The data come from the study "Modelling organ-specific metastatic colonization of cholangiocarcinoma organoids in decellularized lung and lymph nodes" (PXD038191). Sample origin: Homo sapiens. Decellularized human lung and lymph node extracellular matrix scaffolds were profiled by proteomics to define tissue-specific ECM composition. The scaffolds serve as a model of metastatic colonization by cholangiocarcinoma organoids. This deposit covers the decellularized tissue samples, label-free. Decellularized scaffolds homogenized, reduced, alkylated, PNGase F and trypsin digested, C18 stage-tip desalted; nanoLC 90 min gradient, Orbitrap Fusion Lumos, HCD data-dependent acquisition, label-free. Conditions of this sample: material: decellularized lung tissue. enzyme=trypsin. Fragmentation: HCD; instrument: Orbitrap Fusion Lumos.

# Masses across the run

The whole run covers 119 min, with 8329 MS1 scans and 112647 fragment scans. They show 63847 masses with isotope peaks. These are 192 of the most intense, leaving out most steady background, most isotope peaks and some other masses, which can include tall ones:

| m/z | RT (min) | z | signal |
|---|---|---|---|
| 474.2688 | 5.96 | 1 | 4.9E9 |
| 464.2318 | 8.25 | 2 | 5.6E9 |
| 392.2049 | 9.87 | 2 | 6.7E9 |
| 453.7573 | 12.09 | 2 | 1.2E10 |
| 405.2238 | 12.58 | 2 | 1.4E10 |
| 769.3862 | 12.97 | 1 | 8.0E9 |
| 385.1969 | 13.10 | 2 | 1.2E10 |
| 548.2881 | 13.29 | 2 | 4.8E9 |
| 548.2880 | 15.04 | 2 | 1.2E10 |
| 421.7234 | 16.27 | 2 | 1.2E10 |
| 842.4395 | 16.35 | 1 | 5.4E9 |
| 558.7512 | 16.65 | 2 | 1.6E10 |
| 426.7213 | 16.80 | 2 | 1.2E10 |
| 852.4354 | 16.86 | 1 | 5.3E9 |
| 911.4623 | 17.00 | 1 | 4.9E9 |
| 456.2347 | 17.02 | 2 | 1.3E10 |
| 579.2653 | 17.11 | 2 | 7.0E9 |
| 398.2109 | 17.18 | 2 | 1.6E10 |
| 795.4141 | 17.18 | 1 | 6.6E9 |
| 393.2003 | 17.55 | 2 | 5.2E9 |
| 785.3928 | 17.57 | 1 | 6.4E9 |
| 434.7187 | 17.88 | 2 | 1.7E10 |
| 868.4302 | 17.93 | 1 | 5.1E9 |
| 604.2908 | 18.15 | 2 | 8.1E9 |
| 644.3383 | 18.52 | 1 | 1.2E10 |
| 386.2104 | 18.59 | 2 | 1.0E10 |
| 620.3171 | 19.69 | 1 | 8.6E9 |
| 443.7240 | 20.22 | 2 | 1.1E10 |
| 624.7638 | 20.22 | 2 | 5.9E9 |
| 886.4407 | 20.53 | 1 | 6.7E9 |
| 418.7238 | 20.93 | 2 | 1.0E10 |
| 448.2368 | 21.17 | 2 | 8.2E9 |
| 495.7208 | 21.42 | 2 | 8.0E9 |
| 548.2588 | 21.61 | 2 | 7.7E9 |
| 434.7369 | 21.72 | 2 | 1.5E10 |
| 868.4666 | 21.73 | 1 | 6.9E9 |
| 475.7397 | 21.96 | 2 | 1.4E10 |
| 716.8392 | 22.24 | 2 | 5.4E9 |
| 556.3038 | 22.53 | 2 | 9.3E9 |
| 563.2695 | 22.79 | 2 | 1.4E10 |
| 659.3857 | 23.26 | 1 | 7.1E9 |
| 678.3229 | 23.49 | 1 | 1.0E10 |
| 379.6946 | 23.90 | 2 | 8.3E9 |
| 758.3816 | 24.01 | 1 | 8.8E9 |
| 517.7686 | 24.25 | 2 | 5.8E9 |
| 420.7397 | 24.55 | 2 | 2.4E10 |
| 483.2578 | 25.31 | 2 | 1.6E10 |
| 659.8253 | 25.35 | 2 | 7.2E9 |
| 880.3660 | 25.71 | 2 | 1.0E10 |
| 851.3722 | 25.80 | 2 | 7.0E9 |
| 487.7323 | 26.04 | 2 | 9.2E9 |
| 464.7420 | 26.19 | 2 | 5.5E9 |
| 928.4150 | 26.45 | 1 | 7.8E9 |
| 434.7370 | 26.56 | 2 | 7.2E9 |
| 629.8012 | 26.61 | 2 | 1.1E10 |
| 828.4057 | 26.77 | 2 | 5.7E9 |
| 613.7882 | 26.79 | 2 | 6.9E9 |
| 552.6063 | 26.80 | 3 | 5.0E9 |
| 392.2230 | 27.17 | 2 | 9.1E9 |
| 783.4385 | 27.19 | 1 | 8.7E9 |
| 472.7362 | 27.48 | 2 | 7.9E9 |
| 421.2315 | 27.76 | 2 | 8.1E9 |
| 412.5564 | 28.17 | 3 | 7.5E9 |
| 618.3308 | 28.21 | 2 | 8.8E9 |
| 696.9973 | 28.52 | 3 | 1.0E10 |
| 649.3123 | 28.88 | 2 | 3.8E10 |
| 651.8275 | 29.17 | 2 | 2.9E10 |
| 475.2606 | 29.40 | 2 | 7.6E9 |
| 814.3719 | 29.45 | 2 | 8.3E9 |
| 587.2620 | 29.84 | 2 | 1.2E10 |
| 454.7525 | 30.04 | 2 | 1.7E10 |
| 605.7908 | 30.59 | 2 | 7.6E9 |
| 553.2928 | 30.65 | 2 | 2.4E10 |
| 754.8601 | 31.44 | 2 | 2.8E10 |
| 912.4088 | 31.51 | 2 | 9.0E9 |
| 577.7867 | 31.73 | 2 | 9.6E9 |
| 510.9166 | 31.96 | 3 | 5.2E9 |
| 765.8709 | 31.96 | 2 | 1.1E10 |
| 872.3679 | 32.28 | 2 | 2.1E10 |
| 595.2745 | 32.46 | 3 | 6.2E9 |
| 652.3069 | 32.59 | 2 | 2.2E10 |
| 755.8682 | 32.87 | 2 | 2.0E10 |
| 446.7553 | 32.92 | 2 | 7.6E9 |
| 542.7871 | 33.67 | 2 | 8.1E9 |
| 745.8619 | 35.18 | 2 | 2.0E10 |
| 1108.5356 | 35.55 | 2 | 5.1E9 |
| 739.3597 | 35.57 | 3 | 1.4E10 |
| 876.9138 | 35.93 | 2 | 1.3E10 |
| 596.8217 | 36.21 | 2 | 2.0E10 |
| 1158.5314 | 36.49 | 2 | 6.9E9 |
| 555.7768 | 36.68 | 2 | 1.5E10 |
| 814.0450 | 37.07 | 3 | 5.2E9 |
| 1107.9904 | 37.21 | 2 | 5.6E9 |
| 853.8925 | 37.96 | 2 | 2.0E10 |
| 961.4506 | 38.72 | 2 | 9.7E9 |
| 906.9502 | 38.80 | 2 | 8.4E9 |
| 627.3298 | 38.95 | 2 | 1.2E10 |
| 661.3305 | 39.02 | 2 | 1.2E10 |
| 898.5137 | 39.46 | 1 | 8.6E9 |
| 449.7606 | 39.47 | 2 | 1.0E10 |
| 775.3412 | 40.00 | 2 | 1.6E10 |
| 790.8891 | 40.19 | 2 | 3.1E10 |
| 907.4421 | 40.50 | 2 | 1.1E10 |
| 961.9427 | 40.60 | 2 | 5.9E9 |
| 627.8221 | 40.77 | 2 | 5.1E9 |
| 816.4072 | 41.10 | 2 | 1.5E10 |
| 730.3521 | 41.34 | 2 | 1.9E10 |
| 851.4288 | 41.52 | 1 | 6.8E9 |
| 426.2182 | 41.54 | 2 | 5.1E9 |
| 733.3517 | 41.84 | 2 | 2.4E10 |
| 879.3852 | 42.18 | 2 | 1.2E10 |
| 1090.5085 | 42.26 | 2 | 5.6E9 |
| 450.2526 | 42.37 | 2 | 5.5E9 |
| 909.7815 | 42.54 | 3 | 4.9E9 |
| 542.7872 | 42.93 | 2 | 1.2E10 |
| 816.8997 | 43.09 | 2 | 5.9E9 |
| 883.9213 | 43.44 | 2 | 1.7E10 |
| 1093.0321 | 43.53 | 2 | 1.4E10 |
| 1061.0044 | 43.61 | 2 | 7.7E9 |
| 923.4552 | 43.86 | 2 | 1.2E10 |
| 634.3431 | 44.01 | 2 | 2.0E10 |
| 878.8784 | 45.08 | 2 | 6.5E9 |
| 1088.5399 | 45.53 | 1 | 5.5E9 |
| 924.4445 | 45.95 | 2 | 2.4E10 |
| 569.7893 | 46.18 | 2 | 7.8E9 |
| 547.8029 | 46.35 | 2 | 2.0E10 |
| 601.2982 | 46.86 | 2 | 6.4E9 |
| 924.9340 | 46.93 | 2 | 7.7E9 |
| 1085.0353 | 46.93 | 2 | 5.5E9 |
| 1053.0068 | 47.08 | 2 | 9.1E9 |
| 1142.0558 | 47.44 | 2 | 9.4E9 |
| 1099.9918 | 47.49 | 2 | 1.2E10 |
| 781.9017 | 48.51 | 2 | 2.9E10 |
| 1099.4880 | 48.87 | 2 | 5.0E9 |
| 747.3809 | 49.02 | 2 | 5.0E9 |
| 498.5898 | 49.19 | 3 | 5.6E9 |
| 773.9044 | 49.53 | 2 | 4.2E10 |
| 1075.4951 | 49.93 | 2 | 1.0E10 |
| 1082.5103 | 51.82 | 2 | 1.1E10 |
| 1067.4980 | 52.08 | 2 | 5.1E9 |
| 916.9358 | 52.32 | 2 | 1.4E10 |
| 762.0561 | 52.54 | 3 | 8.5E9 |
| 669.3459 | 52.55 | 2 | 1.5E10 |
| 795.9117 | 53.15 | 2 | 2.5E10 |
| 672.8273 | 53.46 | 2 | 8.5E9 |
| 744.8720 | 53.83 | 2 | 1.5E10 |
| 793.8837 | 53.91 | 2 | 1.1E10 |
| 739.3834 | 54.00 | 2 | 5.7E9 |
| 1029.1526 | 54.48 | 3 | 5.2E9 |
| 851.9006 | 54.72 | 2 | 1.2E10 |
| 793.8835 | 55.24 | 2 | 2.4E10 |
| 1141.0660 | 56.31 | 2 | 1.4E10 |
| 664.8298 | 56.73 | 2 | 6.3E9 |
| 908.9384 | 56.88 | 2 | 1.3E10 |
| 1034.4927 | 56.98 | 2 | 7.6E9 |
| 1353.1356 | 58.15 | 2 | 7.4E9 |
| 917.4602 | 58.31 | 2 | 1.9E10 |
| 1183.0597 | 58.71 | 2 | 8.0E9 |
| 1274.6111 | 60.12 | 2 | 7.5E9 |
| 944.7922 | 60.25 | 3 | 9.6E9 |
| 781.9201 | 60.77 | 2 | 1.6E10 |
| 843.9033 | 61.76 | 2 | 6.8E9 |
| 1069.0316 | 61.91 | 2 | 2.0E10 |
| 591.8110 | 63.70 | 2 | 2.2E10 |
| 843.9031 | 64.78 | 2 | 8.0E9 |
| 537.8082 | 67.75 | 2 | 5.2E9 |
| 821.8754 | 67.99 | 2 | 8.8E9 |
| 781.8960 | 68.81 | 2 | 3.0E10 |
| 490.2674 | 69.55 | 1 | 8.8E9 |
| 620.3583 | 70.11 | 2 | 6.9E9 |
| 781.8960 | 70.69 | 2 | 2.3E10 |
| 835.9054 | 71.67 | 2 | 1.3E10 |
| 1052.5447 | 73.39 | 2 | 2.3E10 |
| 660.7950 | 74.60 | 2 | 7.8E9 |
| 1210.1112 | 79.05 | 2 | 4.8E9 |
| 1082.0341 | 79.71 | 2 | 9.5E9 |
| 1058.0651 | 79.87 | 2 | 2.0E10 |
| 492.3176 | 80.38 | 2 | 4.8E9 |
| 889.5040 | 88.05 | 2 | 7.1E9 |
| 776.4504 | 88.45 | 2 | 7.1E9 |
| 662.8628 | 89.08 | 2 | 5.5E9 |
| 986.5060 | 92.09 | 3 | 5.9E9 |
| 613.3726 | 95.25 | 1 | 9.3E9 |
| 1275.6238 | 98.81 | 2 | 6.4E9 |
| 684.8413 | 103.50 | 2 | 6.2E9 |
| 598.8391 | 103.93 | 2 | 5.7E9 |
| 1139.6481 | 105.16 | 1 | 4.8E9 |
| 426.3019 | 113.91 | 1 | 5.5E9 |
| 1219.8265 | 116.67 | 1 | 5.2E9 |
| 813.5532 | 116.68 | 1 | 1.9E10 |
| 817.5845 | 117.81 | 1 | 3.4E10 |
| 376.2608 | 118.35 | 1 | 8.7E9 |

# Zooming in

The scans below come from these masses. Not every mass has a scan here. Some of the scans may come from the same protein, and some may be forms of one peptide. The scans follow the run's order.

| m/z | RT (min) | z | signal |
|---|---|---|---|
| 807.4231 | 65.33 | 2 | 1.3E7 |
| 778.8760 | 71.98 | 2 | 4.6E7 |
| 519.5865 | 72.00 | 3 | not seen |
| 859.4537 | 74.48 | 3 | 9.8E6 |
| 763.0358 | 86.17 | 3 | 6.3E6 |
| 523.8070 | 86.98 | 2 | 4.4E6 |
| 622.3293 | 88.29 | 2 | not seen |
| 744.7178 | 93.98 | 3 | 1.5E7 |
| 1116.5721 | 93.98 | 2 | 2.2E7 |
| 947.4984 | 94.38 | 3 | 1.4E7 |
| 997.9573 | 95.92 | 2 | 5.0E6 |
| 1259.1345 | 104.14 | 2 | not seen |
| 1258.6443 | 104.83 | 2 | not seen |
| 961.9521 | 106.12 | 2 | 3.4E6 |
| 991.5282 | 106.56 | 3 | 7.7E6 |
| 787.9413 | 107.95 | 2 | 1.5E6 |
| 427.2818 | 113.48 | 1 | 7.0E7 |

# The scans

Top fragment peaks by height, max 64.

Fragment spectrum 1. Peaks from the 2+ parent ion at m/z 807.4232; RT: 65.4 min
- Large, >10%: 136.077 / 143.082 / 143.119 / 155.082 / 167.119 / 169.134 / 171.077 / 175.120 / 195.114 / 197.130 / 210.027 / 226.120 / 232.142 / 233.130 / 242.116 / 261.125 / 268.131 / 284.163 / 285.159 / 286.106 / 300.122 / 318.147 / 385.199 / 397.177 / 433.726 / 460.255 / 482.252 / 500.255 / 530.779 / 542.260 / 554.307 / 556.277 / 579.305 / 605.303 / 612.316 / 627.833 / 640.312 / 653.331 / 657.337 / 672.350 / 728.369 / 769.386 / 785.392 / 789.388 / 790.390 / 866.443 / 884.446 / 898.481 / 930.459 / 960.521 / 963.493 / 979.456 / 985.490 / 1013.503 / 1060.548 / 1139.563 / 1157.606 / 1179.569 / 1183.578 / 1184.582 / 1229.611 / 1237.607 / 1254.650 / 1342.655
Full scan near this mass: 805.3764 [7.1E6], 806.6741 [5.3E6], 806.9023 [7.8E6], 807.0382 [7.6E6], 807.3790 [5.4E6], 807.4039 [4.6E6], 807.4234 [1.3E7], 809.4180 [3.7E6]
Matches:
1. PYVPPPPPPPDGLDR | 99%
Labelled peaks: {"imm. Y": 136.077, "internal PP-28": 167.119, "internal VP-28": 169.134, "y1": 175.120, "internal PP": 195.114, "internal VP": 197.130, "a2": 233.130, "b2": 261.125, "y7^2+": 385.199, "y8^2+": 433.726, "y4": 460.255, "y9^2+": 482.252, "y10^2+": 530.779, "b5": 554.307, "y11^2+": 579.305, "y12^2+": 627.833, "y7": 769.386, "y8": 866.443, "y9": 963.493, "y10": 1060.548, "y11": 1157.606, "y12": 1254.650}

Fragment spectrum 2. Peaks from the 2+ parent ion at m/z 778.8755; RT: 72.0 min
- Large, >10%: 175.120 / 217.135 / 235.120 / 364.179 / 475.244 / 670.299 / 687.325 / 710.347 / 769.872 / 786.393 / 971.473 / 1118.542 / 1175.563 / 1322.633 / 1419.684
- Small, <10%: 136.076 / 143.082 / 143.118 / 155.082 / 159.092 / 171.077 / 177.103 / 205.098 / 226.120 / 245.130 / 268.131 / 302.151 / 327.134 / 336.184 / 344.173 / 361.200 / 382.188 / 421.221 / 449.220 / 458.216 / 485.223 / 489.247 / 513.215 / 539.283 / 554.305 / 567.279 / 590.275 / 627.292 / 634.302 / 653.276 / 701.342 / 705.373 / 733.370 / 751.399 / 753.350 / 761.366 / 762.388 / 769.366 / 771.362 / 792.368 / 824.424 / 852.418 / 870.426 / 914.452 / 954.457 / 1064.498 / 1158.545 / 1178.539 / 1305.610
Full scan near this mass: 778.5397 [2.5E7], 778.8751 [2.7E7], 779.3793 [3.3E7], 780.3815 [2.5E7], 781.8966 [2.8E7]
Matches:
1. HPFGFGQVPDNWR | 99%
Labelled peaks: {"imm. W": 159.092, "y1": 175.120, "internal FG-28": 177.103, "internal FG": 205.098, "internal PF-28": 217.135, "b2": 235.120, "internal PF": 245.130, "internal PFG": 302.151, "internal PDN": 327.134, "y2-17": 344.173, "y2": 361.200, "b3-18": 364.179, "b3": 382.188, "y7-17^2+": 449.220, "y3-17": 458.216, "y3": 475.244, "internal PDNW": 513.215, "y4": 590.275, "internal PFGFGQ": 634.302, "y5-17": 670.299, "y5": 687.325, "y12-18^2+": 701.342, "y12^2+": 710.347, "b7-18": 753.350, "y6-17": 769.366, "parent-18^2+": 769.872, "b7": 771.362, "y6": 786.393, "b8-18": 852.418, "b8": 870.426, "y7": 914.452, "y8": 971.473, "b10-18": 1064.498, "y9": 1118.542, "y10-17": 1158.545, "y10": 1175.563, "b11-18": 1178.539, "y11-17": 1305.610, "y11": 1322.633, "y12": 1419.684}

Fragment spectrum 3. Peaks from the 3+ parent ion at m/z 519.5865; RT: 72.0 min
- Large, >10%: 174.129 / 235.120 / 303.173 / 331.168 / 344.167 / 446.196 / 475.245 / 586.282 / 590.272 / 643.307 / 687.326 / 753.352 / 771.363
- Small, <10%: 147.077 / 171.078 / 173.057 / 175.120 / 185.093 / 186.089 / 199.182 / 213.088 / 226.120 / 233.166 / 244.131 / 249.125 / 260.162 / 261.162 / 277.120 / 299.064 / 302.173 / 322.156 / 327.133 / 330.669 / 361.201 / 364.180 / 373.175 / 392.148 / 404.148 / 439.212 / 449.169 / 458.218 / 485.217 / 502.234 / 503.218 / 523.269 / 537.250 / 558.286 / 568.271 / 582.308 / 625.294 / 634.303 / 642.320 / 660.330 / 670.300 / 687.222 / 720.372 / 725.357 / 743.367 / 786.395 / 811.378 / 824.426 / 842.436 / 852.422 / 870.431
Same neutral mass as scan 2, at another charge and at about the same time. The peaks in common include scan 2's b7, b8, y1, y2, y3, y4, y5 and y6.
Matches:
1. HPFGFGQVPDNWR | 99%
Labelled peaks: {"y1": 175.120, "internal PD-28": 185.093, "internal GQ": 186.089, "internal PD": 213.088, "b2": 235.120, "b6^2+": 322.156, "internal PDN": 327.133, "y5^2+": 344.167, "y2": 361.201, "b3-18": 364.180, "b4": 439.212, "y3-17": 458.218, "y3": 475.245, "a5": 558.286, "b5-18": 568.271, "b5": 586.282, "y4": 590.272, "b6-18": 625.294, "internal PFGFGQ": 634.303, "b6": 643.307, "y5-17": 670.300, "y5": 687.326, "a7": 743.367, "b7-18": 753.352, "b7": 771.363, "y6": 786.395, "a8": 842.436, "b8-18": 852.422, "b8": 870.431}

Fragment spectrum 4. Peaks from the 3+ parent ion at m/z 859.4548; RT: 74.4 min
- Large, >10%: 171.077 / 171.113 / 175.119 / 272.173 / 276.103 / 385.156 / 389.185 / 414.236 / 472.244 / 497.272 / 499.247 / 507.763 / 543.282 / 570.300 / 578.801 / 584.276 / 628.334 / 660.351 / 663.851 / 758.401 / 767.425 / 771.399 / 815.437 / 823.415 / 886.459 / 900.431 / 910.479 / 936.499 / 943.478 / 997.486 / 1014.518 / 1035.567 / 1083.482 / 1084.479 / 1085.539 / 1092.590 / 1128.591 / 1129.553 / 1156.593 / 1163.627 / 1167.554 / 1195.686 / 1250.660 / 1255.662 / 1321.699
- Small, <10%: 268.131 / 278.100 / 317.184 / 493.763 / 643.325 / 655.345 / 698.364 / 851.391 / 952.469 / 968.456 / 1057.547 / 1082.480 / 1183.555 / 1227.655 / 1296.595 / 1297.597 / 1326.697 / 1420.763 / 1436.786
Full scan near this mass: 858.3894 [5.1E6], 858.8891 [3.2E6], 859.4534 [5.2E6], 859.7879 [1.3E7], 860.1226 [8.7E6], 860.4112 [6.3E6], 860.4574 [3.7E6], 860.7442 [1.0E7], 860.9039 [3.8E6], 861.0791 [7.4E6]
Matches:
1. YRPAGGGVGAGAAAVASAGVIYPYQPR | 99%
Labelled peaks: {"internal AV": 171.113, "y1": 175.119, "y2": 272.173, "internal PYQ": 389.185, "b11^2+": 472.244, "b12-17^2+": 499.247, "b12^2+": 507.763, "b13^2+": 543.282, "b14^2+": 578.801, "b15^2+": 628.334, "y5-17": 643.325, "b16-17^2+": 655.345, "y5": 660.351, "b16^2+": 663.851, "b17-18^2+": 698.364, "b8": 758.401, "b19^2+": 771.399, "y6": 823.415, "b10": 886.459, "y7": 936.499, "b11": 943.478, "b12-17": 997.486, "b12": 1014.518, "y8": 1035.567, "y9": 1092.590, "a14": 1128.591, "b14": 1156.593, "y10": 1163.627, "y11": 1250.660, "b15": 1255.662, "y12": 1321.699, "b16": 1326.697, "y13": 1420.763}

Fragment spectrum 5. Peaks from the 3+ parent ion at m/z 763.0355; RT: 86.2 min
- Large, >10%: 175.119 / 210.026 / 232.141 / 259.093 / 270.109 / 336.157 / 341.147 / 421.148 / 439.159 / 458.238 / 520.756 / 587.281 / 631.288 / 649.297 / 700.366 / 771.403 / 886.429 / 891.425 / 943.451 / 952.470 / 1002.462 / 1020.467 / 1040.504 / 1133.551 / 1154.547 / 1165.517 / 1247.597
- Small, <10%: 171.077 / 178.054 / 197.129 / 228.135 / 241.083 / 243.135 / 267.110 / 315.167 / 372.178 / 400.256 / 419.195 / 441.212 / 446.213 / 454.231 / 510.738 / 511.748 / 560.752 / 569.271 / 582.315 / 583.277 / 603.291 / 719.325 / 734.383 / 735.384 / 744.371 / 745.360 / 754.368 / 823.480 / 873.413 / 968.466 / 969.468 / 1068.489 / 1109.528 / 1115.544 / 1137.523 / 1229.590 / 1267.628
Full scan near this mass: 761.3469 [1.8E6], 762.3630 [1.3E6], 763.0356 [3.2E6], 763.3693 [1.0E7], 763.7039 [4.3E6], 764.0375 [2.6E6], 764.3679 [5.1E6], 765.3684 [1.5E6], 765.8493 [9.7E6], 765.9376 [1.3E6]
Matches:
1. EHGDPLIEELNPGDALEPEGR | 99%
Labelled peaks: {"y1": 175.119, "internal LN": 228.135, "y2": 232.141, "internal EE-18": 241.083, "internal IE": 243.135, "internal EE": 259.093, "b2": 267.110, "internal GDP": 270.109, "internal PGDA": 341.147, "internal IEE": 372.178, "b4-18": 421.148, "b4": 439.159, "y4-17": 441.212, "b8^2+": 446.213, "internal ELNP": 454.231, "y4": 458.238, "b9^2+": 510.738, "y10-18^2+": 511.748, "y10^2+": 520.756, "y5-18": 569.271, "internal PLIEE": 582.315, "internal PGDALE": 583.277, "y5": 587.281, "b6-18": 631.288, "b6": 649.297, "y6": 700.366, "b7-18": 744.371, "y7-17": 754.368, "y7": 771.403, "b8-18": 873.413, "y8": 886.429, "b8": 891.425, "y9": 943.451, "b9-18": 1002.462, "b9": 1020.467, "y10": 1040.504, "b10-18": 1115.544, "b10": 1133.551, "y11-17": 1137.523, "y11": 1154.547, "b11-18": 1229.590, "b11": 1247.597, "y12": 1267.628}

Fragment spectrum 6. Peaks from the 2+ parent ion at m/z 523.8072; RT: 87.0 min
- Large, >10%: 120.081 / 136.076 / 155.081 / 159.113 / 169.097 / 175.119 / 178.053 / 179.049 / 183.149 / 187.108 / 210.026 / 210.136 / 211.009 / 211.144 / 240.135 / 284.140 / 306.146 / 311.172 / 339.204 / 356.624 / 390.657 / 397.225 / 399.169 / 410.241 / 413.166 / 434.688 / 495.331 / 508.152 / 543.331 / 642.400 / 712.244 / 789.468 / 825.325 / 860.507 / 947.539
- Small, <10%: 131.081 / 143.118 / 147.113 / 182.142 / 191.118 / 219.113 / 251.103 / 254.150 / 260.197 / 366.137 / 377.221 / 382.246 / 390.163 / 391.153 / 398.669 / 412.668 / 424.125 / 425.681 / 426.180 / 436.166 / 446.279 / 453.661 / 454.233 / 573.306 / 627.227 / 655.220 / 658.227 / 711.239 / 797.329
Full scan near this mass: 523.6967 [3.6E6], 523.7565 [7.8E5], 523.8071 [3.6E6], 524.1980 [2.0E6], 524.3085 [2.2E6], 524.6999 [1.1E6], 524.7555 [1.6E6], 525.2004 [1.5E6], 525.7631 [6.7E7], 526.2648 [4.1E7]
Matches:
1. VSAFVPWIK | 99%
Labelled peaks: {"imm. F": 120.081, "y1": 147.113, "a2": 159.113, "b2-18": 169.097, "b2": 187.108, "b3-18": 240.135, "y2": 260.197, "internal SAF": 306.146, "internal PWI": 397.225, "y3": 446.279, "y4": 543.331, "y5": 642.400, "y6": 789.468, "y7": 860.507, "y8": 947.539}

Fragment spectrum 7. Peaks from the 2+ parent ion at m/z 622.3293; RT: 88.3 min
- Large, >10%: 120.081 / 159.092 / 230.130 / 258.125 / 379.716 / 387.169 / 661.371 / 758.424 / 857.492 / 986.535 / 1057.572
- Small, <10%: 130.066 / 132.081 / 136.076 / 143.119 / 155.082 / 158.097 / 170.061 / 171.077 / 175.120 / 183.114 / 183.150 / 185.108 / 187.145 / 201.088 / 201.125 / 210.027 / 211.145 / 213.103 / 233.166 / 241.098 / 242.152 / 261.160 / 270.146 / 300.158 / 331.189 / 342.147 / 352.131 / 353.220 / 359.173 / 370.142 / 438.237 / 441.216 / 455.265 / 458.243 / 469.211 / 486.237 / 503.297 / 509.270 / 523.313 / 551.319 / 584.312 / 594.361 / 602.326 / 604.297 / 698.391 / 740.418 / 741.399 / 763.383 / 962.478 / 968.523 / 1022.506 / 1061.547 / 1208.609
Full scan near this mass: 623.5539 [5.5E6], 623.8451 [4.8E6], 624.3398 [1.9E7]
Matches:
1. WAEVPPFLER | 99%
Labelled peaks: {"imm. F": 120.081, "imm. W": 159.092, "y1": 175.120, "internal AE": 201.088, "a2": 230.130, "internal FL-28": 233.166, "b2": 258.125, "internal FL": 261.160, "internal AEV": 300.158, "y5^2+": 331.189, "a3": 359.173, "y6^2+": 379.716, "b3": 387.169, "internal PPFL": 455.265, "a4": 458.243, "b4": 486.237, "internal PPFLE": 584.312, "y5": 661.371, "y6-18": 740.418, "y6-17": 741.399, "y6": 758.424, "y7": 857.492, "y8-18": 968.523, "y8": 986.535, "y9": 1057.572}

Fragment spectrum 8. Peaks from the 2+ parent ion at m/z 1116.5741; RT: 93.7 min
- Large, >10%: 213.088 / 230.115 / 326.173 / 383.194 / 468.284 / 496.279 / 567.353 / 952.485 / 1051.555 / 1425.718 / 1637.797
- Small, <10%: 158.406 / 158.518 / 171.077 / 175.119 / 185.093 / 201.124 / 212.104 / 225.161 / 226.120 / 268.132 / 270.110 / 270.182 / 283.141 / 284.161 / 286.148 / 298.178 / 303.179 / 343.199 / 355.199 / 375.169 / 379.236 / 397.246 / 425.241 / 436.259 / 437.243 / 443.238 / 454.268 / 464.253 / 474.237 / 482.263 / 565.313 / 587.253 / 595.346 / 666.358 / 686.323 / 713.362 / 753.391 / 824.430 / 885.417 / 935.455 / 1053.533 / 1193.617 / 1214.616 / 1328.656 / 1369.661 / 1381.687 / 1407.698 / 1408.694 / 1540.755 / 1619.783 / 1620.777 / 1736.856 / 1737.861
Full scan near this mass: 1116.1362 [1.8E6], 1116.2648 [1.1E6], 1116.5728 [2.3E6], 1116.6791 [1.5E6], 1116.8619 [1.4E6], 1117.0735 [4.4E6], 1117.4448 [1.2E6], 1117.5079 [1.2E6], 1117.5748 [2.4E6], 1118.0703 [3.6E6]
Matches:
1. GLPDLVPDPNYVQASTYVQR | 99%
Labelled peaks: {"y1": 175.119, "internal PD-28": 185.093, "internal PN": 212.104, "internal PD": 213.088, "y2-17": 286.148, "y2": 303.179, "internal LPD": 326.173, "a4": 355.199, "internal PNY": 375.169, "b4": 383.194, "internal PDLV": 425.241, "a5": 468.284, "internal PNYV": 474.237, "b5": 496.279, "y4": 565.313, "a6": 567.353, "b6": 595.346, "y5": 666.358, "y12^2+": 713.362, "y6": 753.391, "y7": 824.430, "y8-17": 935.455, "y8": 952.485, "y9": 1051.555, "y10": 1214.616, "y11": 1328.656, "y12-18": 1407.698, "y12": 1425.718, "y13": 1540.755, "y14-18": 1619.783, "y14-17": 1620.777, "y14": 1637.797, "y15": 1736.856, "y15 13C": 1737.861}

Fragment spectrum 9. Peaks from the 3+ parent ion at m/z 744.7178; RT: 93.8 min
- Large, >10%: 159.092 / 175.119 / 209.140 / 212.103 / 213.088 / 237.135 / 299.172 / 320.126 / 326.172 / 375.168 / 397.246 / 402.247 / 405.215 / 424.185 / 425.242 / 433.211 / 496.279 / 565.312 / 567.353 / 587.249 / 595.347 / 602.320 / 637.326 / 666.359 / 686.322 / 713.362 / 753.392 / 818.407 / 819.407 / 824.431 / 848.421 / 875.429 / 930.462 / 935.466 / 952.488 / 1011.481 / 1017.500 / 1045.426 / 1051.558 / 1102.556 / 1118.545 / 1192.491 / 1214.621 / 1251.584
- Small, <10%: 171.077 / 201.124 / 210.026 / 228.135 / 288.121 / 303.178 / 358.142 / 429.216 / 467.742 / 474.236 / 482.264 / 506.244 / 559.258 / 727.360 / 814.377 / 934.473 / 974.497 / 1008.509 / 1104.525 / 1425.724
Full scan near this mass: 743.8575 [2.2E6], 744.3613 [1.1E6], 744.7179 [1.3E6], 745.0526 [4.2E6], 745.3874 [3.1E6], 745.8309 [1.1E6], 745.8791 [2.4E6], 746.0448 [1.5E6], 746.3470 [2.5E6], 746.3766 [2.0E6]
The same neutral mass as scan 8, at another charge and at about the same time. Shared peaks include that scan's y5, y6, y7, y8, y9, y10, y12 and y12^2+.
Matches:
1. GLPDLVPDPNYVQASTYVQR | 99%
Labelled peaks: {"y1": 175.119, "internal PN": 212.103, "internal PD": 213.088, "internal VQ": 228.135, "internal VQA": 299.172, "y2": 303.178, "internal LPD": 326.172, "internal PNY": 375.168, "y3": 402.247, "internal PDPN": 424.185, "internal PDLV": 425.242, "y8-18^2+": 467.742, "internal PNYV": 474.236, "b5": 496.279, "y4": 565.312, "a6": 567.353, "internal PDPNY": 587.249, "b6": 595.347, "internal PDLVPD": 637.326, "y5": 666.359, "y12^2+": 713.362, "y6": 753.392, "y14^2+": 819.407, "y7": 824.431, "y8-18": 934.473, "y8-17": 935.466, "y8": 952.488, "y9": 1051.558, "y10": 1214.621, "y12": 1425.724}

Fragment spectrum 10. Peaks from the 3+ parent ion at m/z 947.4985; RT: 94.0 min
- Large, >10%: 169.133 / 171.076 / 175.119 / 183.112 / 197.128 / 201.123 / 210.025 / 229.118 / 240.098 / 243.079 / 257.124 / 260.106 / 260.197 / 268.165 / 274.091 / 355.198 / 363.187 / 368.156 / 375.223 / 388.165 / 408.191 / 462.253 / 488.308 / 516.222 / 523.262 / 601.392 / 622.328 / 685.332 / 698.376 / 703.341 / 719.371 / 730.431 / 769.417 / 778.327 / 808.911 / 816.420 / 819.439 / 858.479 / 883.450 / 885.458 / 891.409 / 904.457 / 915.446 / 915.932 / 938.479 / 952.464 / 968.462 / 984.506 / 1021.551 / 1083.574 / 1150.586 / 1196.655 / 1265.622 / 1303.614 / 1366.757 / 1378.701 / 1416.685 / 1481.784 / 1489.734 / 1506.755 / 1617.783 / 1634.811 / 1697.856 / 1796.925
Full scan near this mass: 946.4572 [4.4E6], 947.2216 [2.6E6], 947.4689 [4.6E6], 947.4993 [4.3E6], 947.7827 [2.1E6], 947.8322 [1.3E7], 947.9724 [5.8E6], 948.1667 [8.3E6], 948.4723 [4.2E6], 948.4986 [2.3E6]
Matches:
1. EVPVASGSGFIVSEDGLIVTNAHVVTN(deam)K | 90%
Labelled peaks: {"a2": 201.123, "b2": 229.118, "internal PVA": 268.165, "internal PVAS": 355.198, "y3": 363.187, "y4": 462.253, "y6": 698.376, "y7": 769.417, "y8": 883.450, "y9": 984.506, "y10": 1083.574, "y11": 1196.655, "y13": 1366.757, "y14": 1481.784, "y16": 1697.856, "y17": 1796.925}

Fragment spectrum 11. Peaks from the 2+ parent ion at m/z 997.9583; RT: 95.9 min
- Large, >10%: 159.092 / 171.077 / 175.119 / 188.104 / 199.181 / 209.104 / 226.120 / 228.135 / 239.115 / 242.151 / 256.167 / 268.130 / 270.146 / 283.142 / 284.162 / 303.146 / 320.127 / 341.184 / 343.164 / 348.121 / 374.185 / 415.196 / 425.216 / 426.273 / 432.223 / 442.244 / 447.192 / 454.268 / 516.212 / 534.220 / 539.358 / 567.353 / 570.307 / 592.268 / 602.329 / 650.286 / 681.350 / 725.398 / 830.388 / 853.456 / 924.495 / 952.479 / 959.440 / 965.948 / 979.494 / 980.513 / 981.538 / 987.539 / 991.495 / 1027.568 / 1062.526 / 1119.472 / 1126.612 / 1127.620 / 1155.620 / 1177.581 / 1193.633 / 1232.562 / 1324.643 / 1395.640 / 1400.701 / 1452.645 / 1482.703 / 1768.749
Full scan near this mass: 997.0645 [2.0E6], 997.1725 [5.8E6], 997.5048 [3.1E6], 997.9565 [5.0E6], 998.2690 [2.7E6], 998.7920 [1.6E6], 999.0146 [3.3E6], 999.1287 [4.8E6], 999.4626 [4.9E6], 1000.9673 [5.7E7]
Matches:
1. IIDGGSGYLC(cam)EMEPVAHF | 99%
Labelled peaks: {"a2": 199.181, "y2": 303.146, "y3": 374.185, "y5": 570.307, "y6-18": 681.350, "y7": 830.388, "y8": 959.440, "y9": 1119.472, "y10": 1232.562, "y11": 1395.640, "y12": 1452.645, "y16": 1768.749}

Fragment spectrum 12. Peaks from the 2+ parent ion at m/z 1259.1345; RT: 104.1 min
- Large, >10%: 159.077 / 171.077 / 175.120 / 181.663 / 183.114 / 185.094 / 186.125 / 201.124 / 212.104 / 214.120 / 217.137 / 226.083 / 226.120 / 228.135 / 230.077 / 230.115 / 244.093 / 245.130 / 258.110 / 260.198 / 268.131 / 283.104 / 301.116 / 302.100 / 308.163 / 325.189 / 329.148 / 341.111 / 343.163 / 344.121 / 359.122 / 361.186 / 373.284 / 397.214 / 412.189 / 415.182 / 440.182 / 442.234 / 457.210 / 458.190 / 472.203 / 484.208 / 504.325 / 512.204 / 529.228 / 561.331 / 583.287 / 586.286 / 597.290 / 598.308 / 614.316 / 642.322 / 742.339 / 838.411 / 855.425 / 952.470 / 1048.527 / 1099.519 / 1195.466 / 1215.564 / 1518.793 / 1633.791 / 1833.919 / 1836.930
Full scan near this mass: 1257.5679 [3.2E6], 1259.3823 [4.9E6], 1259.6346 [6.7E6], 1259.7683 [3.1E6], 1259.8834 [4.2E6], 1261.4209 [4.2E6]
Matches:
1. ENDVIISIN(deam)GQSVVSAN(deam)DVSDVIK | 90%
Labelled peaks: {"b2-18": 226.083, "b2": 244.093, "y2": 260.198, "internal N(deam)GQ": 301.116, "internal AN(deam)D": 302.100, "internal NDV": 329.148, "b3-18": 341.111, "b3": 359.122, "b4-18": 440.182, "internal NDVI": 442.234, "b4": 458.190, "y5": 561.331, "y10": 1048.527, "y15": 1518.793, "y16": 1633.791, "y18": 1833.919}

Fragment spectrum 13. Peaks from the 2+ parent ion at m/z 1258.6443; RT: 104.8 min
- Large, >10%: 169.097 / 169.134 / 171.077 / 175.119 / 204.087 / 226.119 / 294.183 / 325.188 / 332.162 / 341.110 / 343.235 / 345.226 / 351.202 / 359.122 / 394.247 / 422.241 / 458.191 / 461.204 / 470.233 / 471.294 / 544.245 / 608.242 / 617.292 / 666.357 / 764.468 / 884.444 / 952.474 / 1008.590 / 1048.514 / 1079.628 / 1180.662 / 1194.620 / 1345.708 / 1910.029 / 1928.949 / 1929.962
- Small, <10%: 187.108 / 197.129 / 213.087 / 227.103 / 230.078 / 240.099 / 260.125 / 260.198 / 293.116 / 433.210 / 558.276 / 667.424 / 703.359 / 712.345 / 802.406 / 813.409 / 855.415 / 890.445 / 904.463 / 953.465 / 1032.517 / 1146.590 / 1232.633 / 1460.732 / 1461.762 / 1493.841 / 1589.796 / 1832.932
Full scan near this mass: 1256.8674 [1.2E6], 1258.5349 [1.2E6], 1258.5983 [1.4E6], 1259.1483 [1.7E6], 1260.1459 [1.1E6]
Relative to scan 12, the neutral mass is about 0.98 Da lighter. Recurring here: scan 12's b3, b4, y2 and y10. Moved by the same mass: that scan's y18 to 1832.932.
Matches:
1. ENDVIISINGQSVVSAN(deam)DVSDVIK | 70%
Labelled peaks: {"y2": 260.198, "b3-18": 341.110, "b3": 359.122, "b4": 458.191, "b6-18": 666.357, "y8": 890.445, "y10": 1048.514, "y14": 1461.762, "y18": 1832.932}

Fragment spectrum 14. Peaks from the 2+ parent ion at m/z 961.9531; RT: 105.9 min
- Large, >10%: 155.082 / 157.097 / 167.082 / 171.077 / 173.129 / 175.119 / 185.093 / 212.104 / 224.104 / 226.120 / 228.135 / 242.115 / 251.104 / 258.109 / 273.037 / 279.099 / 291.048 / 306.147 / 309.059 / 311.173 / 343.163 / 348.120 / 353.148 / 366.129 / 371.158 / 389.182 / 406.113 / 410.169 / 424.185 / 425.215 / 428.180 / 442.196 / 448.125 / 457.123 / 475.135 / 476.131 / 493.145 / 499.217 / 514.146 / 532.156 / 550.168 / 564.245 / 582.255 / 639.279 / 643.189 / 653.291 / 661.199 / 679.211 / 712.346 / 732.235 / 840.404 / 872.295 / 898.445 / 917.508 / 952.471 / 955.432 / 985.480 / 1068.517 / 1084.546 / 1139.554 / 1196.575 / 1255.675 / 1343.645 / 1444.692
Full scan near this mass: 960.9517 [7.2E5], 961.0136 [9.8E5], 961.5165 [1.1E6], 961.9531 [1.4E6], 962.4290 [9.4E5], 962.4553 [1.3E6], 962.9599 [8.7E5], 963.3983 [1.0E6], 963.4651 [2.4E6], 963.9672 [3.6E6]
Matches:
1. DYSLTFGAIN(deam)QTWSYR | 98%
Labelled peaks: {"y1": 175.119, "a2": 251.104, "b2": 279.099, "internal TFG": 306.147, "b3-18": 348.120, "b3": 366.129, "y3": 425.215, "y5": 712.346, "y6": 840.404, "y7": 955.432, "y8": 1068.517, "y9": 1139.554, "y10": 1196.575, "y11": 1343.645, "y12": 1444.692}

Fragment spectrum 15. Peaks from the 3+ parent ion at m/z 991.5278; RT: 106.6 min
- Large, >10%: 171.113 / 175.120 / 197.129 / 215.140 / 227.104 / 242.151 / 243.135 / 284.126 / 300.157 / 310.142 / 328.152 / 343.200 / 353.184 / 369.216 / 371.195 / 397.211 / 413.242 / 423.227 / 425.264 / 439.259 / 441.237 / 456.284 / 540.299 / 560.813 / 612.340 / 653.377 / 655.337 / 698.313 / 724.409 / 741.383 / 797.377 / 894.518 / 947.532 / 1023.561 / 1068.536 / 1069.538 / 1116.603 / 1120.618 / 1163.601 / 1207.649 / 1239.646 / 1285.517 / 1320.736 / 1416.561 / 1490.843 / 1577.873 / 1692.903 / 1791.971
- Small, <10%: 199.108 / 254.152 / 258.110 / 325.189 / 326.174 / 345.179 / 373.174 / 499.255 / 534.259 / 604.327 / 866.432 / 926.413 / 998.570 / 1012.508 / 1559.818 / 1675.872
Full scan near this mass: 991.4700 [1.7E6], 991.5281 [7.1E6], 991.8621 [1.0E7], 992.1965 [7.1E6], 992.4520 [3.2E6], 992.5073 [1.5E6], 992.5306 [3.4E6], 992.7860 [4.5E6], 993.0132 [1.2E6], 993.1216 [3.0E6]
Matches:
1. AGLELGAEPETIVN(deam)SGLISPEGLAIDHIR | 99%
Labelled peaks: {"internal GL": 171.113, "y1": 175.120, "internal TI-18": 197.129, "internal EP-28": 199.108, "internal TI": 215.140, "internal EP": 227.104, "b3": 242.151, "internal LE": 243.135, "internal GAE": 258.110, "internal PEG": 284.126, "internal GLE": 300.157, "internal PET-18": 310.142, "internal PET": 328.152, "a4": 343.200, "b4-18": 353.184, "b4": 371.195, "internal N(deam)SGL": 373.174, "internal PEGL": 397.211, "internal GLEL": 413.242, "y3": 425.264, "internal PETI": 441.237, "y10^2+": 560.813, "y11^2+": 604.327, "b7": 612.340, "y5": 653.377, "internal PETIVN(deam)": 655.337, "y6": 724.409, "b8": 741.383, "y8": 894.518, "y9": 1023.561, "b11": 1068.536, "y21^2+": 1116.603, "y10": 1120.618, "b12-18": 1163.601, "y11": 1207.649, "y12": 1320.736, "y14": 1490.843, "y15": 1577.873, "y16-17": 1675.872, "y16": 1692.903, "y17": 1791.971}

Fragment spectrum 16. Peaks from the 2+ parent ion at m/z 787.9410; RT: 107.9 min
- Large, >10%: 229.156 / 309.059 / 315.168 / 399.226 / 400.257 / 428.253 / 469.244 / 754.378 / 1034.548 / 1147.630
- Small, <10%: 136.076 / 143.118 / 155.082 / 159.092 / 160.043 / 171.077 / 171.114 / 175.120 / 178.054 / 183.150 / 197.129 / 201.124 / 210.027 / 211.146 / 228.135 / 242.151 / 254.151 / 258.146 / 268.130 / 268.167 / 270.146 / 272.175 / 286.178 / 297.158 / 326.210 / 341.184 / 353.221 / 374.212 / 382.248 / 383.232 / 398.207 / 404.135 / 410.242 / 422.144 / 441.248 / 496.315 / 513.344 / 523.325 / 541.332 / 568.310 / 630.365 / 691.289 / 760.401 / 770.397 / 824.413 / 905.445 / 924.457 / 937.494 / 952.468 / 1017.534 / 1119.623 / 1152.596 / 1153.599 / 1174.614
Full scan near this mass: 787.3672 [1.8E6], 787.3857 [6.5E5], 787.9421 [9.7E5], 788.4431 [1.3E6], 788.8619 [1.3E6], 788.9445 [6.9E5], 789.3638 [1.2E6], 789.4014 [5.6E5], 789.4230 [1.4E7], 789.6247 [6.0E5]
Matches:
1. SGLGLIPIYWSNVR | 99%
Labelled peaks: {"imm. Y": 136.076, "imm. W": 159.092, "y1": 175.120, "internal GLG": 228.135, "b3": 258.146, "b4-18": 297.158, "b4": 315.168, "internal PIY": 374.212, "a5": 400.257, "b5-18": 410.242, "b5": 428.253, "a6": 513.344, "b6-18": 523.325, "b6": 541.332, "y6": 824.413, "y7": 937.494, "y8": 1034.548, "y9": 1147.630}

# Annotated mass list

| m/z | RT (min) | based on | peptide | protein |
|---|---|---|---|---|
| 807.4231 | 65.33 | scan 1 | PYVPPPPPPPDGLDR | LOXL1 |
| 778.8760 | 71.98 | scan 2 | HPFGFGQVPDNWR | LOXL1 |
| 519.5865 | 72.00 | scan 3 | HPFGFGQVPDNWR | LOXL1 |
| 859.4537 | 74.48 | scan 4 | YRPAGGGVGAGAAAVASAGVIYPYQPR | LOXL1 |
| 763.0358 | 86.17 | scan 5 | EHGDPLIEELNPGDALEPEGR | CRTAC1 |
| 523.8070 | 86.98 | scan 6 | VSAFVPWIK | PRSS12 |
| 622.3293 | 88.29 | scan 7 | WAEVPPFLER | PRSS12 |
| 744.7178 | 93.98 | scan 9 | GLPDLVPDPNYVQASTYVQR | LOXL1 |
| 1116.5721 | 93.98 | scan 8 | GLPDLVPDPNYVQASTYVQR | LOXL1 |
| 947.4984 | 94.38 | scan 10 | EVPVASGSGFIVSEDGLIVTNAHVVTN(deam)K | HTRA1 |
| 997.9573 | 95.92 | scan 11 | IIDGGSGYLC(cam)EMEPVAHF | CRTAC1 |
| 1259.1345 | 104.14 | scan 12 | ENDVIISIN(deam)GQSVVSAN(deam)DVSDVIK | HTRA1 |
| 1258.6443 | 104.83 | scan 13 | ENDVIISINGQSVVSAN(deam)DVSDVIK (uncertain) | HTRA1, if the peptide is right |
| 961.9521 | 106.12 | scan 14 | DYSLTFGAIN(deam)QTWSYR | NID2 |
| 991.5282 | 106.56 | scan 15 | AGLELGAEPETIVN(deam)SGLISPEGLAIDHIR | NID2 |
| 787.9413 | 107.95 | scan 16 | SGLGLIPIYWSNVR | PRSS12 |
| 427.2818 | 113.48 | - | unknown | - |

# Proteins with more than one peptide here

- Scans 1, 2, 3, 4, 8 and 9: 4 peptides of Lysyl oxidase homolog 1 (LOXL1, Q08397). These scans cover residues 117-129, 205-231, 258-272 and 368-387 of its 574 residues.
- Scans 5 and 11: 2 peptides of Cartilage acidic protein 1 (CRTAC1, Q9NQ79). These scans cover residues 383-403 and 476-493 of its 661 residues.
- Scans 6, 7 and 16: 3 peptides of Neurotrypsin (PRSS12, P56730). These scans cover residues 112-121, 225-238 and 862-870 of its 875 residues.
- Scans 10 and 12: 2 peptides of Serine protease HTRA1 (HTRA1, Q92743). These scans cover residues 198-225 and 430-453 of its 480 residues. Scan 13 may belong here too.
- Scans 14 and 15: 2 peptides of Nidogen-2 (NID2, Q14112). These scans cover residues 684-699 and 1169-1197 of its 1375 residues.